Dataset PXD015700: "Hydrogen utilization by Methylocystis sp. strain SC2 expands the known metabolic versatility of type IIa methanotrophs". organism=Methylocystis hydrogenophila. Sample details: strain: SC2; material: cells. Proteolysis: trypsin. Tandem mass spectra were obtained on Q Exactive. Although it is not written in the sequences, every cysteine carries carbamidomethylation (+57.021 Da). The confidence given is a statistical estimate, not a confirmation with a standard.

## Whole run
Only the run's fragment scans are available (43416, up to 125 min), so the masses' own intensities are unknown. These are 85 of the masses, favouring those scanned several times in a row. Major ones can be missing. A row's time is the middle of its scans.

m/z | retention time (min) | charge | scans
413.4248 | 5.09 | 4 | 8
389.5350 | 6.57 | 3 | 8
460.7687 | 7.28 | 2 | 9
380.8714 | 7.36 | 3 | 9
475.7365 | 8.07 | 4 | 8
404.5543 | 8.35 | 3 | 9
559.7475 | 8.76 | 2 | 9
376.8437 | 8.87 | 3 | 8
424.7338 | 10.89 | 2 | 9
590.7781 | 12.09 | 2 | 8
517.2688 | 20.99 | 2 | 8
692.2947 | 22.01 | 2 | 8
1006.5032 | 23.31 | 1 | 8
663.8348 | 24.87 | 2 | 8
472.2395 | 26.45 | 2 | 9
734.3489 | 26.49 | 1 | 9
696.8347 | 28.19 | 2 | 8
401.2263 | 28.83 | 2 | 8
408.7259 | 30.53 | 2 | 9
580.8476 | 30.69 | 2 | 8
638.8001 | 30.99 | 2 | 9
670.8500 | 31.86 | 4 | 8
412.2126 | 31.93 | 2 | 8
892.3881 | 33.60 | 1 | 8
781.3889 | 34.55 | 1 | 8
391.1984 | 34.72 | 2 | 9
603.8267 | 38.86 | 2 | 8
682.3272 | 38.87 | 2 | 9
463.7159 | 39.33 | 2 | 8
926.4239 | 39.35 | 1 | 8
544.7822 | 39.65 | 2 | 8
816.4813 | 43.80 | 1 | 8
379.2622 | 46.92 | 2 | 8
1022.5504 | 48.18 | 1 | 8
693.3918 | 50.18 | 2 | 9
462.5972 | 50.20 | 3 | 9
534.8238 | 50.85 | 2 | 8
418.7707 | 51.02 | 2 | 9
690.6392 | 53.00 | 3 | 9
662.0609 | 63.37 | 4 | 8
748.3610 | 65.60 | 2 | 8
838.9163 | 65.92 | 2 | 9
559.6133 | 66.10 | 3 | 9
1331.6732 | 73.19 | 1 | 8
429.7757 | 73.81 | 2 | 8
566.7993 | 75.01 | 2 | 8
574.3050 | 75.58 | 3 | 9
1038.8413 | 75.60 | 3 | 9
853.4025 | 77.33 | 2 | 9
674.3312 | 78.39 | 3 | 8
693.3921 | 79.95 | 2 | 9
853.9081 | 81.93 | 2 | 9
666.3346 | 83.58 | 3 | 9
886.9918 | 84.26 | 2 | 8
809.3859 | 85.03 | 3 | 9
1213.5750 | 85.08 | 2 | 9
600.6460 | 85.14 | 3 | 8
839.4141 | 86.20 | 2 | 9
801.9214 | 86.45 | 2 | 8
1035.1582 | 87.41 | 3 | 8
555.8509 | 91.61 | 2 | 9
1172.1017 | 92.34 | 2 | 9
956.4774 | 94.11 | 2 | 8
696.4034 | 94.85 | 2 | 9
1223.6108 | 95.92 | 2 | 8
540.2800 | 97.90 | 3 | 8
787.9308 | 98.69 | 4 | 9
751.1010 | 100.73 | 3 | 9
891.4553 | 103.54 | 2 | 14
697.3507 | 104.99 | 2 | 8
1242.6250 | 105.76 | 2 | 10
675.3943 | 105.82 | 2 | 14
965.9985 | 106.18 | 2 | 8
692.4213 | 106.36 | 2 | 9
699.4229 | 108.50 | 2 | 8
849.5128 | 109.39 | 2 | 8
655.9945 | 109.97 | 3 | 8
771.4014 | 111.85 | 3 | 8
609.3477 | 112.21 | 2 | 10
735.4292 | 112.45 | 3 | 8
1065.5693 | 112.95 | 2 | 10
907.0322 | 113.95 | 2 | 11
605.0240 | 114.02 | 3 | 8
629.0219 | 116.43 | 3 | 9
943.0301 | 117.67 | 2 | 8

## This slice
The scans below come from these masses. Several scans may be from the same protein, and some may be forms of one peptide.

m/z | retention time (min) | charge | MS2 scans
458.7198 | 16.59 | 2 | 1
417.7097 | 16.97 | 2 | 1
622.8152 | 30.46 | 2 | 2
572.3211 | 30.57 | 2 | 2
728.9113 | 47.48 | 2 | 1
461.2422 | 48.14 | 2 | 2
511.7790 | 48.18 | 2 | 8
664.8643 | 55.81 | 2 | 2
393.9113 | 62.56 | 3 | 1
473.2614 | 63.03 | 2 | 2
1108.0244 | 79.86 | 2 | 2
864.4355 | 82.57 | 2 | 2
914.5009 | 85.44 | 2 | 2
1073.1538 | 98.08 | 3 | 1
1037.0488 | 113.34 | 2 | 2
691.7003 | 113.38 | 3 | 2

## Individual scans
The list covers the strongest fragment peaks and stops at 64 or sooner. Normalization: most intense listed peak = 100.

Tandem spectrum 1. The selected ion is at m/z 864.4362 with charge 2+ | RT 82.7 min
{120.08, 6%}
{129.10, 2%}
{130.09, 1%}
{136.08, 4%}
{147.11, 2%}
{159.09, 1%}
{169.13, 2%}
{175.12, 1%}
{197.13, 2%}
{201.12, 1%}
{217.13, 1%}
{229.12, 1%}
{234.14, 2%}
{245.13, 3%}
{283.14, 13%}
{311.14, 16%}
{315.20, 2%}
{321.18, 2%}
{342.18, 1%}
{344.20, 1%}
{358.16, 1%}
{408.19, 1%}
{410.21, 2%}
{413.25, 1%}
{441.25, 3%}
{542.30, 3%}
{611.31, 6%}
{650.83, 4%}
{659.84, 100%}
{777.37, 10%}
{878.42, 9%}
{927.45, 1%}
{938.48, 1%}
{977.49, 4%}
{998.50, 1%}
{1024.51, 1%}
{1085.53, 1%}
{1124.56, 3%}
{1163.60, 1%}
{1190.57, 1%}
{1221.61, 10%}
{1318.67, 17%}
First choice: none found

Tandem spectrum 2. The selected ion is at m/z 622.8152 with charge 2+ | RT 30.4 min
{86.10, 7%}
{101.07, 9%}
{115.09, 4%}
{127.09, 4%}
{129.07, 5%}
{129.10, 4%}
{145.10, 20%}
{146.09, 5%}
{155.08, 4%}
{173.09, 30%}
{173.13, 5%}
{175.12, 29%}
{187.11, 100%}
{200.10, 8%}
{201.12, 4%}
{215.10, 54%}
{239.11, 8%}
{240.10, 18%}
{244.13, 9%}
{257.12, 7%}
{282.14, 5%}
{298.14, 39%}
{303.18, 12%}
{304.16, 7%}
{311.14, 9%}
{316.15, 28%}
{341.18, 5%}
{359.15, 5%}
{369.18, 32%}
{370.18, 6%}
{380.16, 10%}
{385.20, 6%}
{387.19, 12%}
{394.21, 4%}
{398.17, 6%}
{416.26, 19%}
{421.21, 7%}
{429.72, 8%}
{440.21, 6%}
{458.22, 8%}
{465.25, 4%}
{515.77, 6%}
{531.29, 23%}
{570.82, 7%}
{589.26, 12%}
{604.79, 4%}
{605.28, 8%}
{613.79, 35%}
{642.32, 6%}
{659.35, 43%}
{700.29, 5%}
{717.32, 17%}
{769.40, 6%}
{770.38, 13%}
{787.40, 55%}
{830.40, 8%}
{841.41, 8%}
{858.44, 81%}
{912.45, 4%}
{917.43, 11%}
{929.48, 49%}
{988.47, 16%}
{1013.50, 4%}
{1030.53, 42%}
First choice: DVTAAQQDLQR [near certain]
From: Protein HflK (hflK, A0ABX6EL33, Methylocystis rosea)
Identified fragments:
mz,ion
86.10,imm. L/I
101.07,imm. Q
145.10,TA-CO internal
155.08,TA-H2O internal
173.09,TA internal
173.13,VT-CO internal
175.12,y_1
187.11,a_2
200.10,AQ internal
201.12,VT internal
215.10,b_2
244.13,TAA internal
257.12,QQ internal
298.14,b_3-H2O
303.18,y_2
316.15,b_3
369.18,b_4-H2O
385.20,y_6-H2O++
387.19,b_4
394.21,y_6++
416.26,y_3
421.21,y_7-NH3++
429.72,y_7++
440.21,b_5-H2O
458.22,b_5
465.25,y_8++
515.77,y_9++
531.29,y_4
642.32,y_5-NH3
659.35,y_5
769.40,y_6-H2O
770.38,y_6-NH3
787.40,y_6
841.41,y_7-NH3
858.44,y_7
912.45,y_8-NH3
929.48,y_8
1013.50,y_9-NH3
1030.53,y_9

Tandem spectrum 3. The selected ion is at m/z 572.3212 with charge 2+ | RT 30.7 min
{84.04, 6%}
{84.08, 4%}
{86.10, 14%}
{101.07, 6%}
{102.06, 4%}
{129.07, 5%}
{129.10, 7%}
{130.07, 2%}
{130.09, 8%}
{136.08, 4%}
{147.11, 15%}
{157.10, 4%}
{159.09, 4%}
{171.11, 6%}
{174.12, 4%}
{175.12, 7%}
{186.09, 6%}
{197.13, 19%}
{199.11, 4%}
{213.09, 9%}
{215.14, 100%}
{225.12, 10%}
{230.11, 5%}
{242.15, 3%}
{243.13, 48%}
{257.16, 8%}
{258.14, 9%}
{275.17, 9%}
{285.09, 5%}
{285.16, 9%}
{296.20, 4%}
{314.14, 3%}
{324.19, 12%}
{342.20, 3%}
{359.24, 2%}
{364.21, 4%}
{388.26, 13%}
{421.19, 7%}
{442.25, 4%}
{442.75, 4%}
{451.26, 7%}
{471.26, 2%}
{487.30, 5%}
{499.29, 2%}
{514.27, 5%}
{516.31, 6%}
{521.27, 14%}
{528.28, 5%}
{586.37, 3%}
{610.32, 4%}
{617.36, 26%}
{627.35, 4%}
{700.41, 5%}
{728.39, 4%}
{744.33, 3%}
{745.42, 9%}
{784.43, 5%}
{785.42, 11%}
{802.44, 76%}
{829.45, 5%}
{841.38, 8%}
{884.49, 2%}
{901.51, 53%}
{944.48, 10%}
First choice: EIVGQTQIQK [near certain]
From: Protein HflK (hflK, A0ABX6EL33, Methylocystis rosea)
Identified fragments:
mz,ion
84.04,imm. E-H2O
84.08,imm. K-NH3
86.10,imm. L/I
101.07,imm. Q
102.06,a_1
129.10,y_1-H2O
130.09,y_1-NH3
147.11,y_1
157.10,VG internal
186.09,GQ internal
215.14,a_2
225.12,b_2-H2O
230.11,QT internal
242.15,QI internal
243.13,b_2
257.16,y_2-H2O
258.14,y_2-NH3
275.17,y_2
285.16,VGQ internal
324.19,b_3-H2O
342.20,b_3
364.21,y_6-H2O++
388.26,y_3
442.25,y_8-H2O++
442.75,y_8-NH3++
451.26,y_8++
499.29,y_4-NH3
516.31,y_4
610.32,b_6-H2O
617.36,y_5
728.39,y_6-NH3
745.42,y_6
784.43,y_7-H2O
785.42,y_7-NH3
802.44,y_7
884.49,y_8-NH3
901.51,y_8

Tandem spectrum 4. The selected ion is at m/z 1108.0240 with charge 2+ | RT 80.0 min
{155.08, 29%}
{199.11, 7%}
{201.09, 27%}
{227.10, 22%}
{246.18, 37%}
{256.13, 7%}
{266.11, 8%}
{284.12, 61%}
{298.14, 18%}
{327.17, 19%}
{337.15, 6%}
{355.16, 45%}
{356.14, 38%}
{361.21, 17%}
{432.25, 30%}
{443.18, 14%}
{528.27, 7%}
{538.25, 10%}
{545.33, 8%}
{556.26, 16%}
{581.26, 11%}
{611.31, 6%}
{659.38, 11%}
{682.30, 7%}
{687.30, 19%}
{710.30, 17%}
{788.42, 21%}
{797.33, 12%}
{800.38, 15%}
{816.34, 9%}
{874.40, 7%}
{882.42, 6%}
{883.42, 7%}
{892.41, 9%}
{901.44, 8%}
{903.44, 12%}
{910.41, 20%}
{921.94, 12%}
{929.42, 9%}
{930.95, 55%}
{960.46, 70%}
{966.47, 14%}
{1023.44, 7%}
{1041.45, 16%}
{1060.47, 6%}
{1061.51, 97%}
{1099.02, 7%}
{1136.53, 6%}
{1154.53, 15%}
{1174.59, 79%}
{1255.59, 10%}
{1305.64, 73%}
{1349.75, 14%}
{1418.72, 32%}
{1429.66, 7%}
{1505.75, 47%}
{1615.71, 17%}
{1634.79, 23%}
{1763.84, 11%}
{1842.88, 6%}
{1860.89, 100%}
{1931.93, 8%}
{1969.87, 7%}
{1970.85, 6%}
First choice: GPEAPEESLMLTGDENIADVK [near certain]
From: Protein HflK (hflK, A0ABX6EL33, Methylocystis rosea)
Identified fragments:
mz,ion
155.08,b_2
199.11,PE-CO internal
201.09,EA internal
227.10,PE internal
246.18,y_2
256.13,a_3
266.11,b_3-H2O
284.12,b_3
298.14,PEA internal
327.17,a_4
337.15,b_4-H2O
355.16,b_4
356.14,PEE internal
361.21,y_3
432.25,y_4
443.18,PEES internal
545.33,y_5
556.26,PEESL internal
581.26,b_6
659.38,y_6
682.30,a_7
687.30,PEESLM internal
710.30,b_7
788.42,y_7
797.33,b_8
882.42,y_16++
892.41,b_9-H2O
903.44,y_8
910.41,b_9
921.94,y_17-H2O++
930.95,y_17++
960.46,y_9
966.47,y_18++
1023.44,b_10-H2O
1041.45,b_10
1061.51,y_10
1099.02,precursor-H2O++
1136.53,b_11-H2O
1154.53,b_11
1174.59,y_11
1255.59,b_12
1305.64,y_12
1418.72,y_13
1505.75,y_14
1634.79,y_15
1763.84,y_16
1842.88,y_17-H2O
1860.89,y_17
1931.93,y_18
1969.87,b_19

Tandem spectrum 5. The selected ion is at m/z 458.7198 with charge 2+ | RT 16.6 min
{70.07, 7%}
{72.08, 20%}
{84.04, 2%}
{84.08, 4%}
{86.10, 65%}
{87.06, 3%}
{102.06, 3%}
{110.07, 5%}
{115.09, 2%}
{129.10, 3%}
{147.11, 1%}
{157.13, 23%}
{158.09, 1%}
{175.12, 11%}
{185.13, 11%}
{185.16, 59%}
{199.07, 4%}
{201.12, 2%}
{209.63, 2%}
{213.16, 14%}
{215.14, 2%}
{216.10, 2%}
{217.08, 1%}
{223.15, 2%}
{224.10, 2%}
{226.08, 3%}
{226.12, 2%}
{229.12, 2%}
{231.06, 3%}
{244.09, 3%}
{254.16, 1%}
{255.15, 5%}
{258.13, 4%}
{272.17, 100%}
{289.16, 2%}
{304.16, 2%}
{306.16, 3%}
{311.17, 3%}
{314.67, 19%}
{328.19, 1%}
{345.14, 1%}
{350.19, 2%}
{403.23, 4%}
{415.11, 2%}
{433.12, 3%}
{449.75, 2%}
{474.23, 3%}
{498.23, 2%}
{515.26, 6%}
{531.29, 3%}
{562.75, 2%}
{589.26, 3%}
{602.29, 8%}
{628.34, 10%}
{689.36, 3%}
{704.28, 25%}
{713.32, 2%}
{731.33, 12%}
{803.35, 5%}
First choice: LVDDSDPR [near certain]
From: dTDP-4-dehydrorhamnose reductase (rfbD, A0ABX6EK70, Methylocystis rosea)
Identified fragments:
mz,ion
70.07,imm. P
72.08,imm. V
86.10,imm. L/I
158.09,y_1-NH3
175.12,y_1
185.16,a_2
213.16,b_2
231.06,DD internal
254.16,y_2-H2O
255.15,y_2-NH3
272.17,y_2
328.19,b_3
433.12,DDSD internal
474.23,y_4
589.26,y_5
704.28,y_6
803.35,y_7

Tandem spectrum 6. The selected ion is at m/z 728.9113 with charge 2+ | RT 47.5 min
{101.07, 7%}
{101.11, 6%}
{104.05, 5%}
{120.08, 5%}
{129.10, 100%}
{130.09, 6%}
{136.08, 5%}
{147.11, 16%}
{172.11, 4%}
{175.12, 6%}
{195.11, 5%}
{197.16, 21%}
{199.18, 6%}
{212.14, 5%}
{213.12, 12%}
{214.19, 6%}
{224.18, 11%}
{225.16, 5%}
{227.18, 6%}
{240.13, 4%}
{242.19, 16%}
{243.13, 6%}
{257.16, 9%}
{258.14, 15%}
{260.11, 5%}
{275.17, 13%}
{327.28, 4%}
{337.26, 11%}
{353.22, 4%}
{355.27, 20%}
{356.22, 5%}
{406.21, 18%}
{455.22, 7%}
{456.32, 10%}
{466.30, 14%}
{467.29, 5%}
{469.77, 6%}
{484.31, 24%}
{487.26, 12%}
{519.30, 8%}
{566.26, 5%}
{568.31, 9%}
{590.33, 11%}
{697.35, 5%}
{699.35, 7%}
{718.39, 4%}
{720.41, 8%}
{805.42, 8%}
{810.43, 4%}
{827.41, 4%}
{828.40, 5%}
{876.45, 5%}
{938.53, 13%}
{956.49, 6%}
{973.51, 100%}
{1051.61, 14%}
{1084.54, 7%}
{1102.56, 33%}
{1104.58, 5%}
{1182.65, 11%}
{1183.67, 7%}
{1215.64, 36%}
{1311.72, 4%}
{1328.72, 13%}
First choice: KLIEPASQALMQK [near certain]
From: Protein HflK (hflK, A0ABX6EL33, Methylocystis rosea)
Identified fragments:
mz,ion
101.07,imm. Q
101.11,a_1
104.05,imm. M
129.10,y_1-H2O
130.09,y_1-NH3
147.11,y_1
199.18,LI-CO internal
214.19,a_2
224.18,b_2-H2O
225.16,b_2-NH3
227.18,LI internal
242.19,b_2
243.13,IE internal
257.16,y_2-H2O
258.14,y_2-NH3
260.11,MQ internal
275.17,y_2
327.28,a_3
337.26,b_3-H2O
355.27,b_3
356.22,LIE internal
406.21,y_3
455.22,PASQA internal
456.32,a_4
466.30,b_4-H2O
467.29,b_4-NH3
469.77,b_9++
484.31,b_4
487.26,y_9++
519.30,y_4
568.31,PASQAL internal
590.33,y_5
718.39,y_6
720.41,precursor-NH3++
805.42,y_7
876.45,y_8
938.53,b_9
956.49,y_9-NH3
973.51,y_9
1051.61,b_10
1084.54,y_10-H2O
1102.56,y_10
1182.65,b_11
1215.64,y_11
1328.72,y_12

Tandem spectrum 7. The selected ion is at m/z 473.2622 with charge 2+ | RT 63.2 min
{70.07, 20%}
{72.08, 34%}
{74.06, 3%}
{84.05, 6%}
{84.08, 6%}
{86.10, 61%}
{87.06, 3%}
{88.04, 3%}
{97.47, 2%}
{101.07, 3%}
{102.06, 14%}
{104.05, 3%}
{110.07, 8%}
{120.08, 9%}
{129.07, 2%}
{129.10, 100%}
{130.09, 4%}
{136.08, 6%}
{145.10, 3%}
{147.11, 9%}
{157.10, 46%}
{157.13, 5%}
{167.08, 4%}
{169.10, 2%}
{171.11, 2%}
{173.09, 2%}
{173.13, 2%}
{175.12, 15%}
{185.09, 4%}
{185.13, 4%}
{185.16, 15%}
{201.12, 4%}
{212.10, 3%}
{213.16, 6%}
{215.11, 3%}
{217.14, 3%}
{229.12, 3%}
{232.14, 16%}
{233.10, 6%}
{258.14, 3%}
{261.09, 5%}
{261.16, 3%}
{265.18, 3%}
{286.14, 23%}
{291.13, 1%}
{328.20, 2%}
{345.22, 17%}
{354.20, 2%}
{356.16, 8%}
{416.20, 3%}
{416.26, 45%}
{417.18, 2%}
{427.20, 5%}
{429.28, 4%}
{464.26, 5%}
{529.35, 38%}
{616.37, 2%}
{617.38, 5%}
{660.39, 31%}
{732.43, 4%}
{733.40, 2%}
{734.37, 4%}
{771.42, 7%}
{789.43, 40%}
First choice: GVEMLALGR [near certain]
From: dTDP-4-dehydrorhamnose reductase (rfbD, A0ABX6EK70, Methylocystis rosea)
Identified fragments:
mz,ion
72.08,imm. V
84.05,imm. E-H2O
86.10,imm. L/I
102.06,imm. E
104.05,imm. M
129.10,a_2
157.10,b_2
157.13,LA-CO internal
171.11,LG internal
175.12,y_1
185.13,LA internal
201.12,VE-CO internal
215.11,y_2-NH3
229.12,VE internal
232.14,y_2
233.10,EM-CO internal
258.14,a_3
261.09,EM internal
265.18,y_5++
286.14,b_3
328.20,y_3-NH3
345.22,y_3
416.26,y_4
417.18,b_4
464.26,precursor-H2O++
529.35,y_5
660.39,y_6
789.43,y_7

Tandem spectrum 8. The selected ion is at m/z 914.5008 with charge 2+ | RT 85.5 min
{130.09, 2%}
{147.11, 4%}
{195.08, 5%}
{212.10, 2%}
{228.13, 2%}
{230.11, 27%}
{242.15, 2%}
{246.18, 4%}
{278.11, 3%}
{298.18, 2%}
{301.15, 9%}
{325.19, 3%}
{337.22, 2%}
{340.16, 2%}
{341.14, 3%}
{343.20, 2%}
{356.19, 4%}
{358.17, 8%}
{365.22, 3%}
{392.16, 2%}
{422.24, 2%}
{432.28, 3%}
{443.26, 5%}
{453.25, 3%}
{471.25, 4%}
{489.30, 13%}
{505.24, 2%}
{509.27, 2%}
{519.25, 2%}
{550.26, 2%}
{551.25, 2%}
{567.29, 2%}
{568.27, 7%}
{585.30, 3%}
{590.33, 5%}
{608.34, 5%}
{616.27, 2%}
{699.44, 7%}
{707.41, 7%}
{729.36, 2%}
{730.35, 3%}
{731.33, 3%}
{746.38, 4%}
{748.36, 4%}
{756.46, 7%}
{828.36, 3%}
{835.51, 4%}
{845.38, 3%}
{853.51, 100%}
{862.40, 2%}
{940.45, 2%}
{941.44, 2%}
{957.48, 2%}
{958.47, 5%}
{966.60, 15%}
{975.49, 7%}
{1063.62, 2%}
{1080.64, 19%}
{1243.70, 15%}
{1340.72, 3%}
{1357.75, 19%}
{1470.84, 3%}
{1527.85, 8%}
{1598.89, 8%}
First choice: TQAGLNYNLPGPIGSVVK [near certain]
From: Protein HflK (hflK, A0ABX6EL33, Methylocystis rosea)
Identified fragments:
mz,ion
130.09,y_1-NH3
147.11,y_1
212.10,b_2-H2O
228.13,LN internal
230.11,b_2
242.15,AGL internal
246.18,y_2
278.11,NY internal
301.15,b_3
325.19,NLP internal
340.16,b_4-H2O
341.14,b_4-NH3
343.20,GSVV internal
356.19,AGLN internal
358.17,b_4
365.22,LPGP internal
392.16,NYN internal
422.24,PGPIG internal
432.28,y_4
443.26,a_5
453.25,b_5-H2O
471.25,b_5
489.30,y_5
505.24,LNYN internal
509.27,PGPIGS internal
567.29,b_6-H2O
568.27,b_6-NH3
585.30,b_6
699.44,y_7
730.35,b_7-H2O
731.33,b_7-NH3
748.36,b_7
756.46,y_8
835.51,y_9-H2O
845.38,b_8-NH3
853.51,y_9
862.40,b_8
957.48,b_9-H2O
958.47,b_9-NH3
966.60,y_10
975.49,b_9
1063.62,y_11-NH3
1080.64,y_11
1243.70,y_12
1340.72,y_13-NH3
1357.75,y_13
1470.84,y_14
1527.85,y_15
1598.89,y_16

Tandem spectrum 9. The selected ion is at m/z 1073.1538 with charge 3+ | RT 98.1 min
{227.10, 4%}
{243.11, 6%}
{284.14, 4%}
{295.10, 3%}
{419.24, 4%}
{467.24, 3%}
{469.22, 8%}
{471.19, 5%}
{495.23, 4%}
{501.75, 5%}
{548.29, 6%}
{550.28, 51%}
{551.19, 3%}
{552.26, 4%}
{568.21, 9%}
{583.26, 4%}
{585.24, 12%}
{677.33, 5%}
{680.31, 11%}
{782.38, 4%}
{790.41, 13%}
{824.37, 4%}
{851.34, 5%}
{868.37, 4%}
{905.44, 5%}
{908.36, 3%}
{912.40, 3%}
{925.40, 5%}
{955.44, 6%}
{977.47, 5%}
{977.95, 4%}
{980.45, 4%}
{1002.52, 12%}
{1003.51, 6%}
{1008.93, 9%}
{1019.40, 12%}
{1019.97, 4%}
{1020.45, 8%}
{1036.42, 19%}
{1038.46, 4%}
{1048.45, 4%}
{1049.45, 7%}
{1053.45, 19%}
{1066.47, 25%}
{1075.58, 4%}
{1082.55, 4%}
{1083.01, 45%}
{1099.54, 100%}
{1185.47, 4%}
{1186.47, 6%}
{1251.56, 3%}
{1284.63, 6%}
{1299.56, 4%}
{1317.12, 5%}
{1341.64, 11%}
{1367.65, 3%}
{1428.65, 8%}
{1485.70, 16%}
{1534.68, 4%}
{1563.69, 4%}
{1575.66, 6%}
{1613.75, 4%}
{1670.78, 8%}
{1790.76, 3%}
First choice: NQNNNPWGQPGGPWGQGSGGQPPDLEEMLR [near certain]
From: Protein HflK (hflK, A0ABX6EL33, Methylocystis rosea)
Identified fragments:
mz,ion
243.11,b_2
284.14,PW internal
419.24,y_3
469.22,PWGQ internal
471.19,b_4
495.23,PGGPW internal
501.75,y_8++
548.29,y_4
550.28,y_9++
552.26,PGGPWG internal
568.21,b_5-NH3
585.24,b_5
677.33,y_5
790.41,y_6
851.34,b_7-NH3
868.37,b_7
905.44,y_7
908.36,b_8-NH3
925.40,b_8
977.47,y_18++
1036.42,b_9-NH3
1053.45,b_9
1083.01,y_21++
1099.54,y_9
1284.63,y_11
1317.12,y_25++
1341.64,y_12
1485.70,y_14
1613.75,y_15
1670.78,y_16

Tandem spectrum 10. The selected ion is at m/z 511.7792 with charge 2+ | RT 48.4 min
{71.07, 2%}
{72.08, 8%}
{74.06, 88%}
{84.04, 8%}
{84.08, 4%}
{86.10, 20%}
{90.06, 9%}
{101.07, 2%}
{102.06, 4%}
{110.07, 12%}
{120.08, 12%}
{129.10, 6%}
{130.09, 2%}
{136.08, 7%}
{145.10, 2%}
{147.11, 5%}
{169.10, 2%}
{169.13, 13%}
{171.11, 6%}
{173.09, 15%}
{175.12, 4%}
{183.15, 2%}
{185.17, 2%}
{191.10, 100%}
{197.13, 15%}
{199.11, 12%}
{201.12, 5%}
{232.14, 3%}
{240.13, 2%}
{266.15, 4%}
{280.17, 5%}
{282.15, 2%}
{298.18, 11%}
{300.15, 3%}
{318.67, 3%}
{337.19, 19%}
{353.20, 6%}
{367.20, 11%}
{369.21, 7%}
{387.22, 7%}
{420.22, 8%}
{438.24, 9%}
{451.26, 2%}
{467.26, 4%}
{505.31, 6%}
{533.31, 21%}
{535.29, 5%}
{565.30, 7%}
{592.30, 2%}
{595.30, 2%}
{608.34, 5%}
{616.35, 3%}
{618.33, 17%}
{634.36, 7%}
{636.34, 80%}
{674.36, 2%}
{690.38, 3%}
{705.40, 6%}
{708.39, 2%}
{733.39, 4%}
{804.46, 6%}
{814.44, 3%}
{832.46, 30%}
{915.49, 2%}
First choice: TPTPPAAPVTA [near certain]
From: Histone (EHO51_08480, A0A3G8M6L1, Methylocystis rosea)
Identified fragments:
mz,ion
72.08,imm. V
74.06,a_1
90.06,y_1
169.10,PA internal
169.13,PV-CO internal
171.11,a_2
173.09,y_2-H2O
191.10,y_2
197.13,PV internal
199.11,b_2
201.12,VT internal
240.13,PAA internal
266.15,PPA internal
280.17,PVT-H2O internal
282.15,b_3-H2O
298.18,PVT internal
300.15,b_3
337.19,PPAA internal
367.20,TPPA internal
369.21,y_4-H2O
387.22,y_4
533.31,PPAAPV internal
535.29,PTPPAA internal
565.30,b_6
608.34,y_7-H2O
618.33,b_7-H2O
636.34,b_7
705.40,y_8-H2O
733.39,b_8
804.46,a_9
814.44,b_9-H2O
832.46,b_9
915.49,b_10-H2O

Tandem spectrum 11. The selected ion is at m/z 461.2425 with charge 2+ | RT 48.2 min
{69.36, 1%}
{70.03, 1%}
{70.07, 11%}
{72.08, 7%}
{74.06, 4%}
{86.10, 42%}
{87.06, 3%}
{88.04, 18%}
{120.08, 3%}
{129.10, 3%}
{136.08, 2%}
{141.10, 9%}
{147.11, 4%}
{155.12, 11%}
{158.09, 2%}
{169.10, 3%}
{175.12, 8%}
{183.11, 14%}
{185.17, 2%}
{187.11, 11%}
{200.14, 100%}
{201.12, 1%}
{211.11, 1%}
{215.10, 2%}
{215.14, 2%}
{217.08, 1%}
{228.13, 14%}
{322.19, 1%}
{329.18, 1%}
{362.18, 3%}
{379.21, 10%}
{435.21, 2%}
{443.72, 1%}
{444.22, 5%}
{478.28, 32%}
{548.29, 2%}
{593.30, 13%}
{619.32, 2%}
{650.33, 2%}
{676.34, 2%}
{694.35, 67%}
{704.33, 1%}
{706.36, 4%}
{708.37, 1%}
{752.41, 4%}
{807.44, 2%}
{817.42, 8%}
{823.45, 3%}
First choice: NITDVGFR [near certain]
From: Protein HflK (hflK, A0ABX6EL33, Methylocystis rosea)
Identified fragments:
mz,ion
72.08,imm. V
74.06,imm. T
86.10,imm. L/I
87.06,a_1
88.04,imm. D
120.08,imm. F
158.09,y_1-NH3
175.12,y_1
187.11,DV-CO internal
200.14,a_2
211.11,b_2-NH3
215.10,DV internal
215.14,IT internal
217.08,TD internal
228.13,b_2
322.19,y_2
329.18,b_3
362.18,y_3-NH3
379.21,y_3
478.28,y_4
593.30,y_5
676.34,y_6-H2O
694.35,y_6
807.44,y_7

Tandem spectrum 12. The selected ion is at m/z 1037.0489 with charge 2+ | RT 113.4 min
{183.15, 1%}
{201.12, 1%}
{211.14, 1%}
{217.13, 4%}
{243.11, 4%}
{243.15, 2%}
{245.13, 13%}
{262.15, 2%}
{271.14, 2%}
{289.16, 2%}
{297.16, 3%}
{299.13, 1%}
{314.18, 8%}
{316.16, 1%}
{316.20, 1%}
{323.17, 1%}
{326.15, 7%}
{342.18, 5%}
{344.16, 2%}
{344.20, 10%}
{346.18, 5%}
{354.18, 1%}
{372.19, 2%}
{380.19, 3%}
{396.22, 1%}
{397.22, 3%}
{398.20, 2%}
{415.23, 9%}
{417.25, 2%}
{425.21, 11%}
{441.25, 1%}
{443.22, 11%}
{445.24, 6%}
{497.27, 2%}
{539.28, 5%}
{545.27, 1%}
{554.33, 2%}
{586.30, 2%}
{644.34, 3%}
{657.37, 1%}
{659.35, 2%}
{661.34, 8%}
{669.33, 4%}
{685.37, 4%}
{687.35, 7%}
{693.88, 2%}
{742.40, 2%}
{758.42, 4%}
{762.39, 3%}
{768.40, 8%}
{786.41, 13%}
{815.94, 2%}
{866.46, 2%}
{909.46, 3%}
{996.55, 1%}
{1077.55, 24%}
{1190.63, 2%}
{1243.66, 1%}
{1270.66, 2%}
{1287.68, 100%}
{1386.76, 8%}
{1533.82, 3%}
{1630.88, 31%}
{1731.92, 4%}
First choice: AGGGVTPFVPLPAFTPFQGGR [near certain]
From: Protein HflK (hflK, A0ABX6EL33, Methylocystis rosea)
Identified fragments:
mz,ion
183.15,PL-CO internal
201.12,VT internal
211.14,PL internal
217.13,PF-CO internal
243.11,b_4
245.13,PF internal
271.14,GGGV internal
289.16,y_3
314.18,a_5
316.16,PAF internal
342.18,b_5
344.20,PFV internal
346.18,TPF internal
415.23,a_6
425.21,b_6-H2O
441.25,PFVP internal
443.22,b_6
445.24,VTPF internal
539.28,y_10++
554.33,PFVPL internal
644.34,y_12++
659.35,a_8
661.34,y_6
669.33,b_8-H2O
685.37,y_13-NH3++
687.35,b_8
693.88,y_13++
758.42,a_9
762.39,y_7
768.40,b_9-H2O
786.41,b_9
815.94,y_15++
866.46,y_16++
909.46,y_8
996.55,b_11
1077.55,y_10
1190.63,y_11
1270.66,y_12-NH3
1287.68,y_12
1386.76,y_13
1533.82,y_14
1630.88,y_15
1731.92,y_16

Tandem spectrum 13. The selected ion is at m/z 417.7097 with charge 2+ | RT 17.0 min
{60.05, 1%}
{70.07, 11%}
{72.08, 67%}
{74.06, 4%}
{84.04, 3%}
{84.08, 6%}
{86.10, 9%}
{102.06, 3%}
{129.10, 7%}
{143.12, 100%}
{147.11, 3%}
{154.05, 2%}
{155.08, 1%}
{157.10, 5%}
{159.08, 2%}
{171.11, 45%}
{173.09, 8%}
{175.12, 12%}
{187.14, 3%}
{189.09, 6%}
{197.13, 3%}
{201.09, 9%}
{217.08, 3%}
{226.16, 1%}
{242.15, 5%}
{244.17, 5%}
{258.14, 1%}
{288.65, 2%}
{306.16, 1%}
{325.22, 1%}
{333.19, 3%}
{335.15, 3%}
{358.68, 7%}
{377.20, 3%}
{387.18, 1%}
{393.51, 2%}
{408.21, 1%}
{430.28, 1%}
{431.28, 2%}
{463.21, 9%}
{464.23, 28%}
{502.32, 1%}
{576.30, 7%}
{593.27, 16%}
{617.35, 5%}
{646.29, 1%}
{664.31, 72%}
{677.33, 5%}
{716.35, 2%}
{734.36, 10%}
First choice: AVAESAMR [very likely]
From: Protein HflK (hflK, A0ABX6EL33, Methylocystis rosea)
Identified fragments:
mz,ion
60.05,imm. S
72.08,imm. V
84.04,imm. E-H2O
102.06,imm. E
143.12,a_2
159.08,SA internal
171.11,b_2
173.09,AE-CO internal
175.12,y_1
189.09,ES-CO internal
201.09,AE internal
217.08,ES internal
242.15,b_3
306.16,y_2
377.20,y_3
387.18,VAES internal
464.23,y_4
593.27,y_5
664.31,y_6
Probably mixed in: VGTLQCR/2 at m/z 417.22, with b_2 157.10, b_3 258.14, y_2 335.15, y_3 463.21, y_4 576.30, y_6 734.36

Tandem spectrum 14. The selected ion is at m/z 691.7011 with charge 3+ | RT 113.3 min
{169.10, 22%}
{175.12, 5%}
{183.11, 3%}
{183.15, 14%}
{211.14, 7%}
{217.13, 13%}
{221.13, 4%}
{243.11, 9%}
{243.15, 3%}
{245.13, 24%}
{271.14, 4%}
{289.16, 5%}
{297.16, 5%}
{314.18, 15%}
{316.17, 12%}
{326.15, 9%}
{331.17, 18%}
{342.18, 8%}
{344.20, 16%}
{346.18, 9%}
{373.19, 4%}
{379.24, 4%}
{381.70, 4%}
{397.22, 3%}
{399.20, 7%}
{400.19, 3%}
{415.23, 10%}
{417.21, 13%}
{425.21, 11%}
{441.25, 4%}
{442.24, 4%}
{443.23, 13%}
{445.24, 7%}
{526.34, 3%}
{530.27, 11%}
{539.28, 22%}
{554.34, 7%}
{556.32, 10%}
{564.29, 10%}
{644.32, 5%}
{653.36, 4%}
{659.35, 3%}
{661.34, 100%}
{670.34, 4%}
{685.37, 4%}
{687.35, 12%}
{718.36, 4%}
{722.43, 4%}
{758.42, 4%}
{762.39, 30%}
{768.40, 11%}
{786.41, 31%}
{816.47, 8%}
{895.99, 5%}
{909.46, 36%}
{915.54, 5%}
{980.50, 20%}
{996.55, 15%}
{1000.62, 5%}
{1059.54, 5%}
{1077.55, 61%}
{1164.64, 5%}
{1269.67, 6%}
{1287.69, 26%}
The same neutral mass as scan 12, at another charge and at about the same time. Shared peaks include that scan's b_11, y_3, y_6, y_7, y_8, y_10, y_10++ and y_12.
First choice: AGGGVTPFVPLPAFTPFQGGR [near certain]
From: Protein HflK (hflK, A0ABX6EL33, Methylocystis rosea)
Identified fragments:
mz,ion
169.10,PA internal
175.12,y_1
183.15,PL-CO internal
211.14,PL internal
217.13,PF-CO internal
243.11,b_4
245.13,PF internal
271.14,GGGV internal
289.16,y_3
314.18,a_5
316.17,PAF internal
331.17,y_6++
342.18,b_5
344.20,PFV internal
346.18,TPF internal
373.19,y_7-NH3++
379.24,PLPA internal
381.70,y_7++
400.19,y_4-NH3
415.23,a_6
417.21,PAFT internal
425.21,b_6-H2O
441.25,PFVP internal
443.23,b_6
445.24,VTPF internal
530.27,y_10-H2O++
539.28,y_10++
554.34,PFVPL internal
564.29,y_5
644.32,y_6-NH3
659.35,a_8
661.34,y_6
685.37,y_13-NH3++
687.35,b_8
758.42,a_9
762.39,y_7
768.40,b_9-H2O
786.41,b_9
909.46,y_8
980.50,y_9
996.55,b_11
1059.54,y_10-H2O
1077.55,y_10
1164.64,b_13
1269.67,y_12-H2O
1287.69,y_12

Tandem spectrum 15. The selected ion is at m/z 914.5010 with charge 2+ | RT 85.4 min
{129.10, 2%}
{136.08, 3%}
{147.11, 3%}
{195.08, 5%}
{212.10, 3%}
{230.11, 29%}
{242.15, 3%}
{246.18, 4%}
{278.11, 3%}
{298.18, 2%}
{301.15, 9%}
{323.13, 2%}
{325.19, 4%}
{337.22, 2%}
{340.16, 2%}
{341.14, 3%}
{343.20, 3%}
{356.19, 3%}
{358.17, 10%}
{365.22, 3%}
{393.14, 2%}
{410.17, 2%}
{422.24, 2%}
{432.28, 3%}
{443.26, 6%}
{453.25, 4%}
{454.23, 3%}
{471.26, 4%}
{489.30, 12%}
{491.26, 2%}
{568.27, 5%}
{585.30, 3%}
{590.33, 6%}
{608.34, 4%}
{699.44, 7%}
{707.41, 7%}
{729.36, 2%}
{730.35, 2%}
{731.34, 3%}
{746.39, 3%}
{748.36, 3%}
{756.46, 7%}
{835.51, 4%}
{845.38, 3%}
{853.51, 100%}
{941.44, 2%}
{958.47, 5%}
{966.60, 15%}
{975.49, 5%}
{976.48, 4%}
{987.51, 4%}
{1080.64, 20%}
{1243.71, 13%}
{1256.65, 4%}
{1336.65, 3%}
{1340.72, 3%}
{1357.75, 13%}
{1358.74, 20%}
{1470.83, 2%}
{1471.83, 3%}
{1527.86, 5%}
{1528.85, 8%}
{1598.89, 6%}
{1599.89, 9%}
Same precursor as scan 8 and at about the same time. Shared peaks include scan 8's y_9, y_10, y_11, y_12, y_13, y_14, y_15 and y_16.
First choice: TQAGLNYNLPGPIGSVVK [near certain]
From: Protein HflK (hflK, A0ABX6EL33, Methylocystis rosea)
Identified fragments:
mz,ion
129.10,y_1-H2O
136.08,imm. Y
147.11,y_1
212.10,b_2-H2O
230.11,b_2
242.15,AGL internal
246.18,y_2
278.11,NY internal
301.15,b_3
325.19,NLP internal
340.16,b_4-H2O
341.14,b_4-NH3
343.20,GSVV internal
356.19,AGLN internal
358.17,b_4
365.22,LPGP internal
422.24,PGPIG internal
432.28,y_4
443.26,a_5
453.25,b_5-H2O
454.23,b_5-NH3
471.26,b_5
489.30,y_5
568.27,b_6-NH3
585.30,b_6
699.44,y_7
730.35,b_7-H2O
731.34,b_7-NH3
748.36,b_7
756.46,y_8
835.51,y_9-H2O
845.38,b_8-NH3
853.51,y_9
958.47,b_9-NH3
966.60,y_10
975.49,b_9
1080.64,y_11
1243.71,y_12
1340.72,y_13-NH3
1357.75,y_13
1358.74,y_13 isotope
1470.83,y_14
1471.83,y_14 isotope
1527.86,y_15
1598.89,y_16
1599.89,y_16 isotope

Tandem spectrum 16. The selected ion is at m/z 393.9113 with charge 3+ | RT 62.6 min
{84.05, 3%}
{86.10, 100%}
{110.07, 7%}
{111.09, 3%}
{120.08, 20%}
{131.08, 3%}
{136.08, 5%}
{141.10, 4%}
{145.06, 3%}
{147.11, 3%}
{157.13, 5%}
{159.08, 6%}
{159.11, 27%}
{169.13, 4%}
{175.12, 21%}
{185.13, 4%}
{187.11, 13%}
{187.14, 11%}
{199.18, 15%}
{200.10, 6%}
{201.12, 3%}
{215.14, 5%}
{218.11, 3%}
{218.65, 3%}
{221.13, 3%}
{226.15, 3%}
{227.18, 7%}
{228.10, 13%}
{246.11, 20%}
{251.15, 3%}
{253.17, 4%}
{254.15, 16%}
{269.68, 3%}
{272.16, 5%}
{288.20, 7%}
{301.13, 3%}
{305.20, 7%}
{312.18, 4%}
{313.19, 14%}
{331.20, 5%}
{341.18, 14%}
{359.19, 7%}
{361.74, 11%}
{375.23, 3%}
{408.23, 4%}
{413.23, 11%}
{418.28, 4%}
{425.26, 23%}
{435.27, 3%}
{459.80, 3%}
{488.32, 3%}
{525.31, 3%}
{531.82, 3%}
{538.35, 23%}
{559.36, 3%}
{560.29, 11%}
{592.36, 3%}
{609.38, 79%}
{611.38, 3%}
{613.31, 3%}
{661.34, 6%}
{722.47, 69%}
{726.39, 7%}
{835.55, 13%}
First choice: VSGTIIAIHIR [near certain]
From: DUF2945 domain-containing protein (EHO51_19960, A0A3G8MEB0, Methylocystis rosea)
Identified fragments:
mz,ion
86.10,imm. L/I
110.07,imm. H
131.08,GT-CO internal
145.06,SG internal
157.13,IA-CO internal
159.08,GT internal
159.11,a_2
175.12,y_1
185.13,IA internal
187.11,b_2
187.14,TI-CO internal
199.18,II-CO internal
215.14,TI internal
227.18,II internal
228.10,SGT-H2O internal
246.11,SGT internal
251.15,IH internal
254.15,GTI-H2O internal
269.68,y_4++
272.16,GTI internal
288.20,y_2
305.20,y_5++
359.19,SGTI internal
361.74,y_6++
408.23,y_3-NH3
418.28,y_7++
425.26,y_3
435.27,IAIH internal
459.80,y_8-H2O++
531.82,y_10-H2O++
538.35,y_4
592.36,y_5-NH3
609.38,y_5
722.47,y_6
835.55,y_7

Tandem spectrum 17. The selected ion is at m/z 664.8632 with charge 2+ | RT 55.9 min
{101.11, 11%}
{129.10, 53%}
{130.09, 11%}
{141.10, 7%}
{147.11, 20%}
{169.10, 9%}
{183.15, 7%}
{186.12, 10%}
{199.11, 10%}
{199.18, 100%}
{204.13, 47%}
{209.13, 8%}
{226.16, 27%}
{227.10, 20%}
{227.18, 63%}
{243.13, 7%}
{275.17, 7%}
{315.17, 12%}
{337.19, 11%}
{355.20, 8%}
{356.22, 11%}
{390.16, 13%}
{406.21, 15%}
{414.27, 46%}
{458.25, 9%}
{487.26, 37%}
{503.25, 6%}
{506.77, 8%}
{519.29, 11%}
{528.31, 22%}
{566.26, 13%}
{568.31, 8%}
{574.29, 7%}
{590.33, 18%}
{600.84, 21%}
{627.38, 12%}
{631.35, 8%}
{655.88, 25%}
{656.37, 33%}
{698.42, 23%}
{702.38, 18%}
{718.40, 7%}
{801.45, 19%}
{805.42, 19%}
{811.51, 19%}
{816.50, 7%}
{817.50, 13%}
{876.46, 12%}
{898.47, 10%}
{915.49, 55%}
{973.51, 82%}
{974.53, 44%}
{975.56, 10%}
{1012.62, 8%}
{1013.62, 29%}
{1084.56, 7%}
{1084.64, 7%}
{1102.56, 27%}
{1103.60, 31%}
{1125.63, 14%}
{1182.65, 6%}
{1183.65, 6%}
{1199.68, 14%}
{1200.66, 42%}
Compared with scan 6, this peptide measures about 128.10 Da lighter. Shared peaks include that scan's y_4, y_5, y_6, y_7, y_8, y_9, y_9++ and y_10. Moved by the same mass: that scan's b_3 to 227.18 (b_2 here), b_4 to 356.22 (b_3 here).
First choice: LIEPASQALMQK [near certain]
From: Protein HflK (hflK, A0ABX6EL33, Methylocystis rosea)
Identified fragments:
mz,ion
101.11,imm. K
129.10,y_1-H2O
130.09,y_1-NH3
147.11,y_1
199.18,a_2
227.18,b_2
275.17,y_2
356.22,b_3
406.21,y_3
487.26,y_9++
519.29,y_4
568.31,PASQAL internal
590.33,y_5
718.40,y_6
805.42,y_7
876.46,y_8
973.51,y_9
1102.56,y_10
Probably mixed in: KPEYLAVNPLGK/2 at m/z 664.89, with y_2 204.13, b_2 226.16, b_3 355.20, y_4 414.27, y_5 528.31, y_6 627.38, b_5 631.35, y_7 698.42, b_6 702.38, b_7 801.45, y_8 811.51, b_8 915.49, y_10 1103.60, b_10 1125.63, b_11 1182.65, y_11 1200.66

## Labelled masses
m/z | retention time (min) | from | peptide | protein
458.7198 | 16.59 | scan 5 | LVDDSDPR | rfbD
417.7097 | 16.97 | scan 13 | AVAESAMR | hflK
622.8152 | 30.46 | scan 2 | DVTAAQQDLQR | hflK
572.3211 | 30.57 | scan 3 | EIVGQTQIQK | hflK
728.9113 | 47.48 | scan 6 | KLIEPASQALMQK | hflK
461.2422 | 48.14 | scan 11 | NITDVGFR | hflK
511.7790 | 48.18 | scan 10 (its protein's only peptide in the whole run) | TPTPPAAPVTA | Histone (A0A3G8M6L1) (rests on one peptide)
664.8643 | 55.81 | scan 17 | LIEPASQALMQK | hflK
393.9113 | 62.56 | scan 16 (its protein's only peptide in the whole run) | VSGTIIAIHIR | DUF2945 domain-containing protein (A0A3G8MEB0) (rests on one peptide)
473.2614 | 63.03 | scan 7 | GVEMLALGR | rfbD
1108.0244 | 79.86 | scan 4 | GPEAPEESLMLTGDENIADVK | hflK
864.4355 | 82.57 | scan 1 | not assigned | -
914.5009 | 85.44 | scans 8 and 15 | TQAGLNYNLPGPIGSVVK | hflK
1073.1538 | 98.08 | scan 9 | NQNNNPWGQPGGPWGQGSGGQPPDLEEMLR | hflK
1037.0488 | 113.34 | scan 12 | AGGGVTPFVPLPAFTPFQGGR | hflK
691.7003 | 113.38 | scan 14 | AGGGVTPFVPLPAFTPFQGGR | hflK

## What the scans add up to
- Scans 2, 3, 4, 6, 8, 9, 11, 12, 13, 14, 15 and 17: 10 peptides of Protein HflK (hflK, A0ABX6EL33, Methylocystis rosea). These scans cover residues 15-44, 100-117, 124-131, 151-171, 199-216, 223-235, 266-276 and 362-382 of its 383 residues.
- Scans 5 and 7: 2 peptides of dTDP-4-dehydrorhamnose reductase (rfbD, A0ABX6EK70, Methylocystis rosea). These scans cover residues 24-32 and 200-207 of its 293 residues.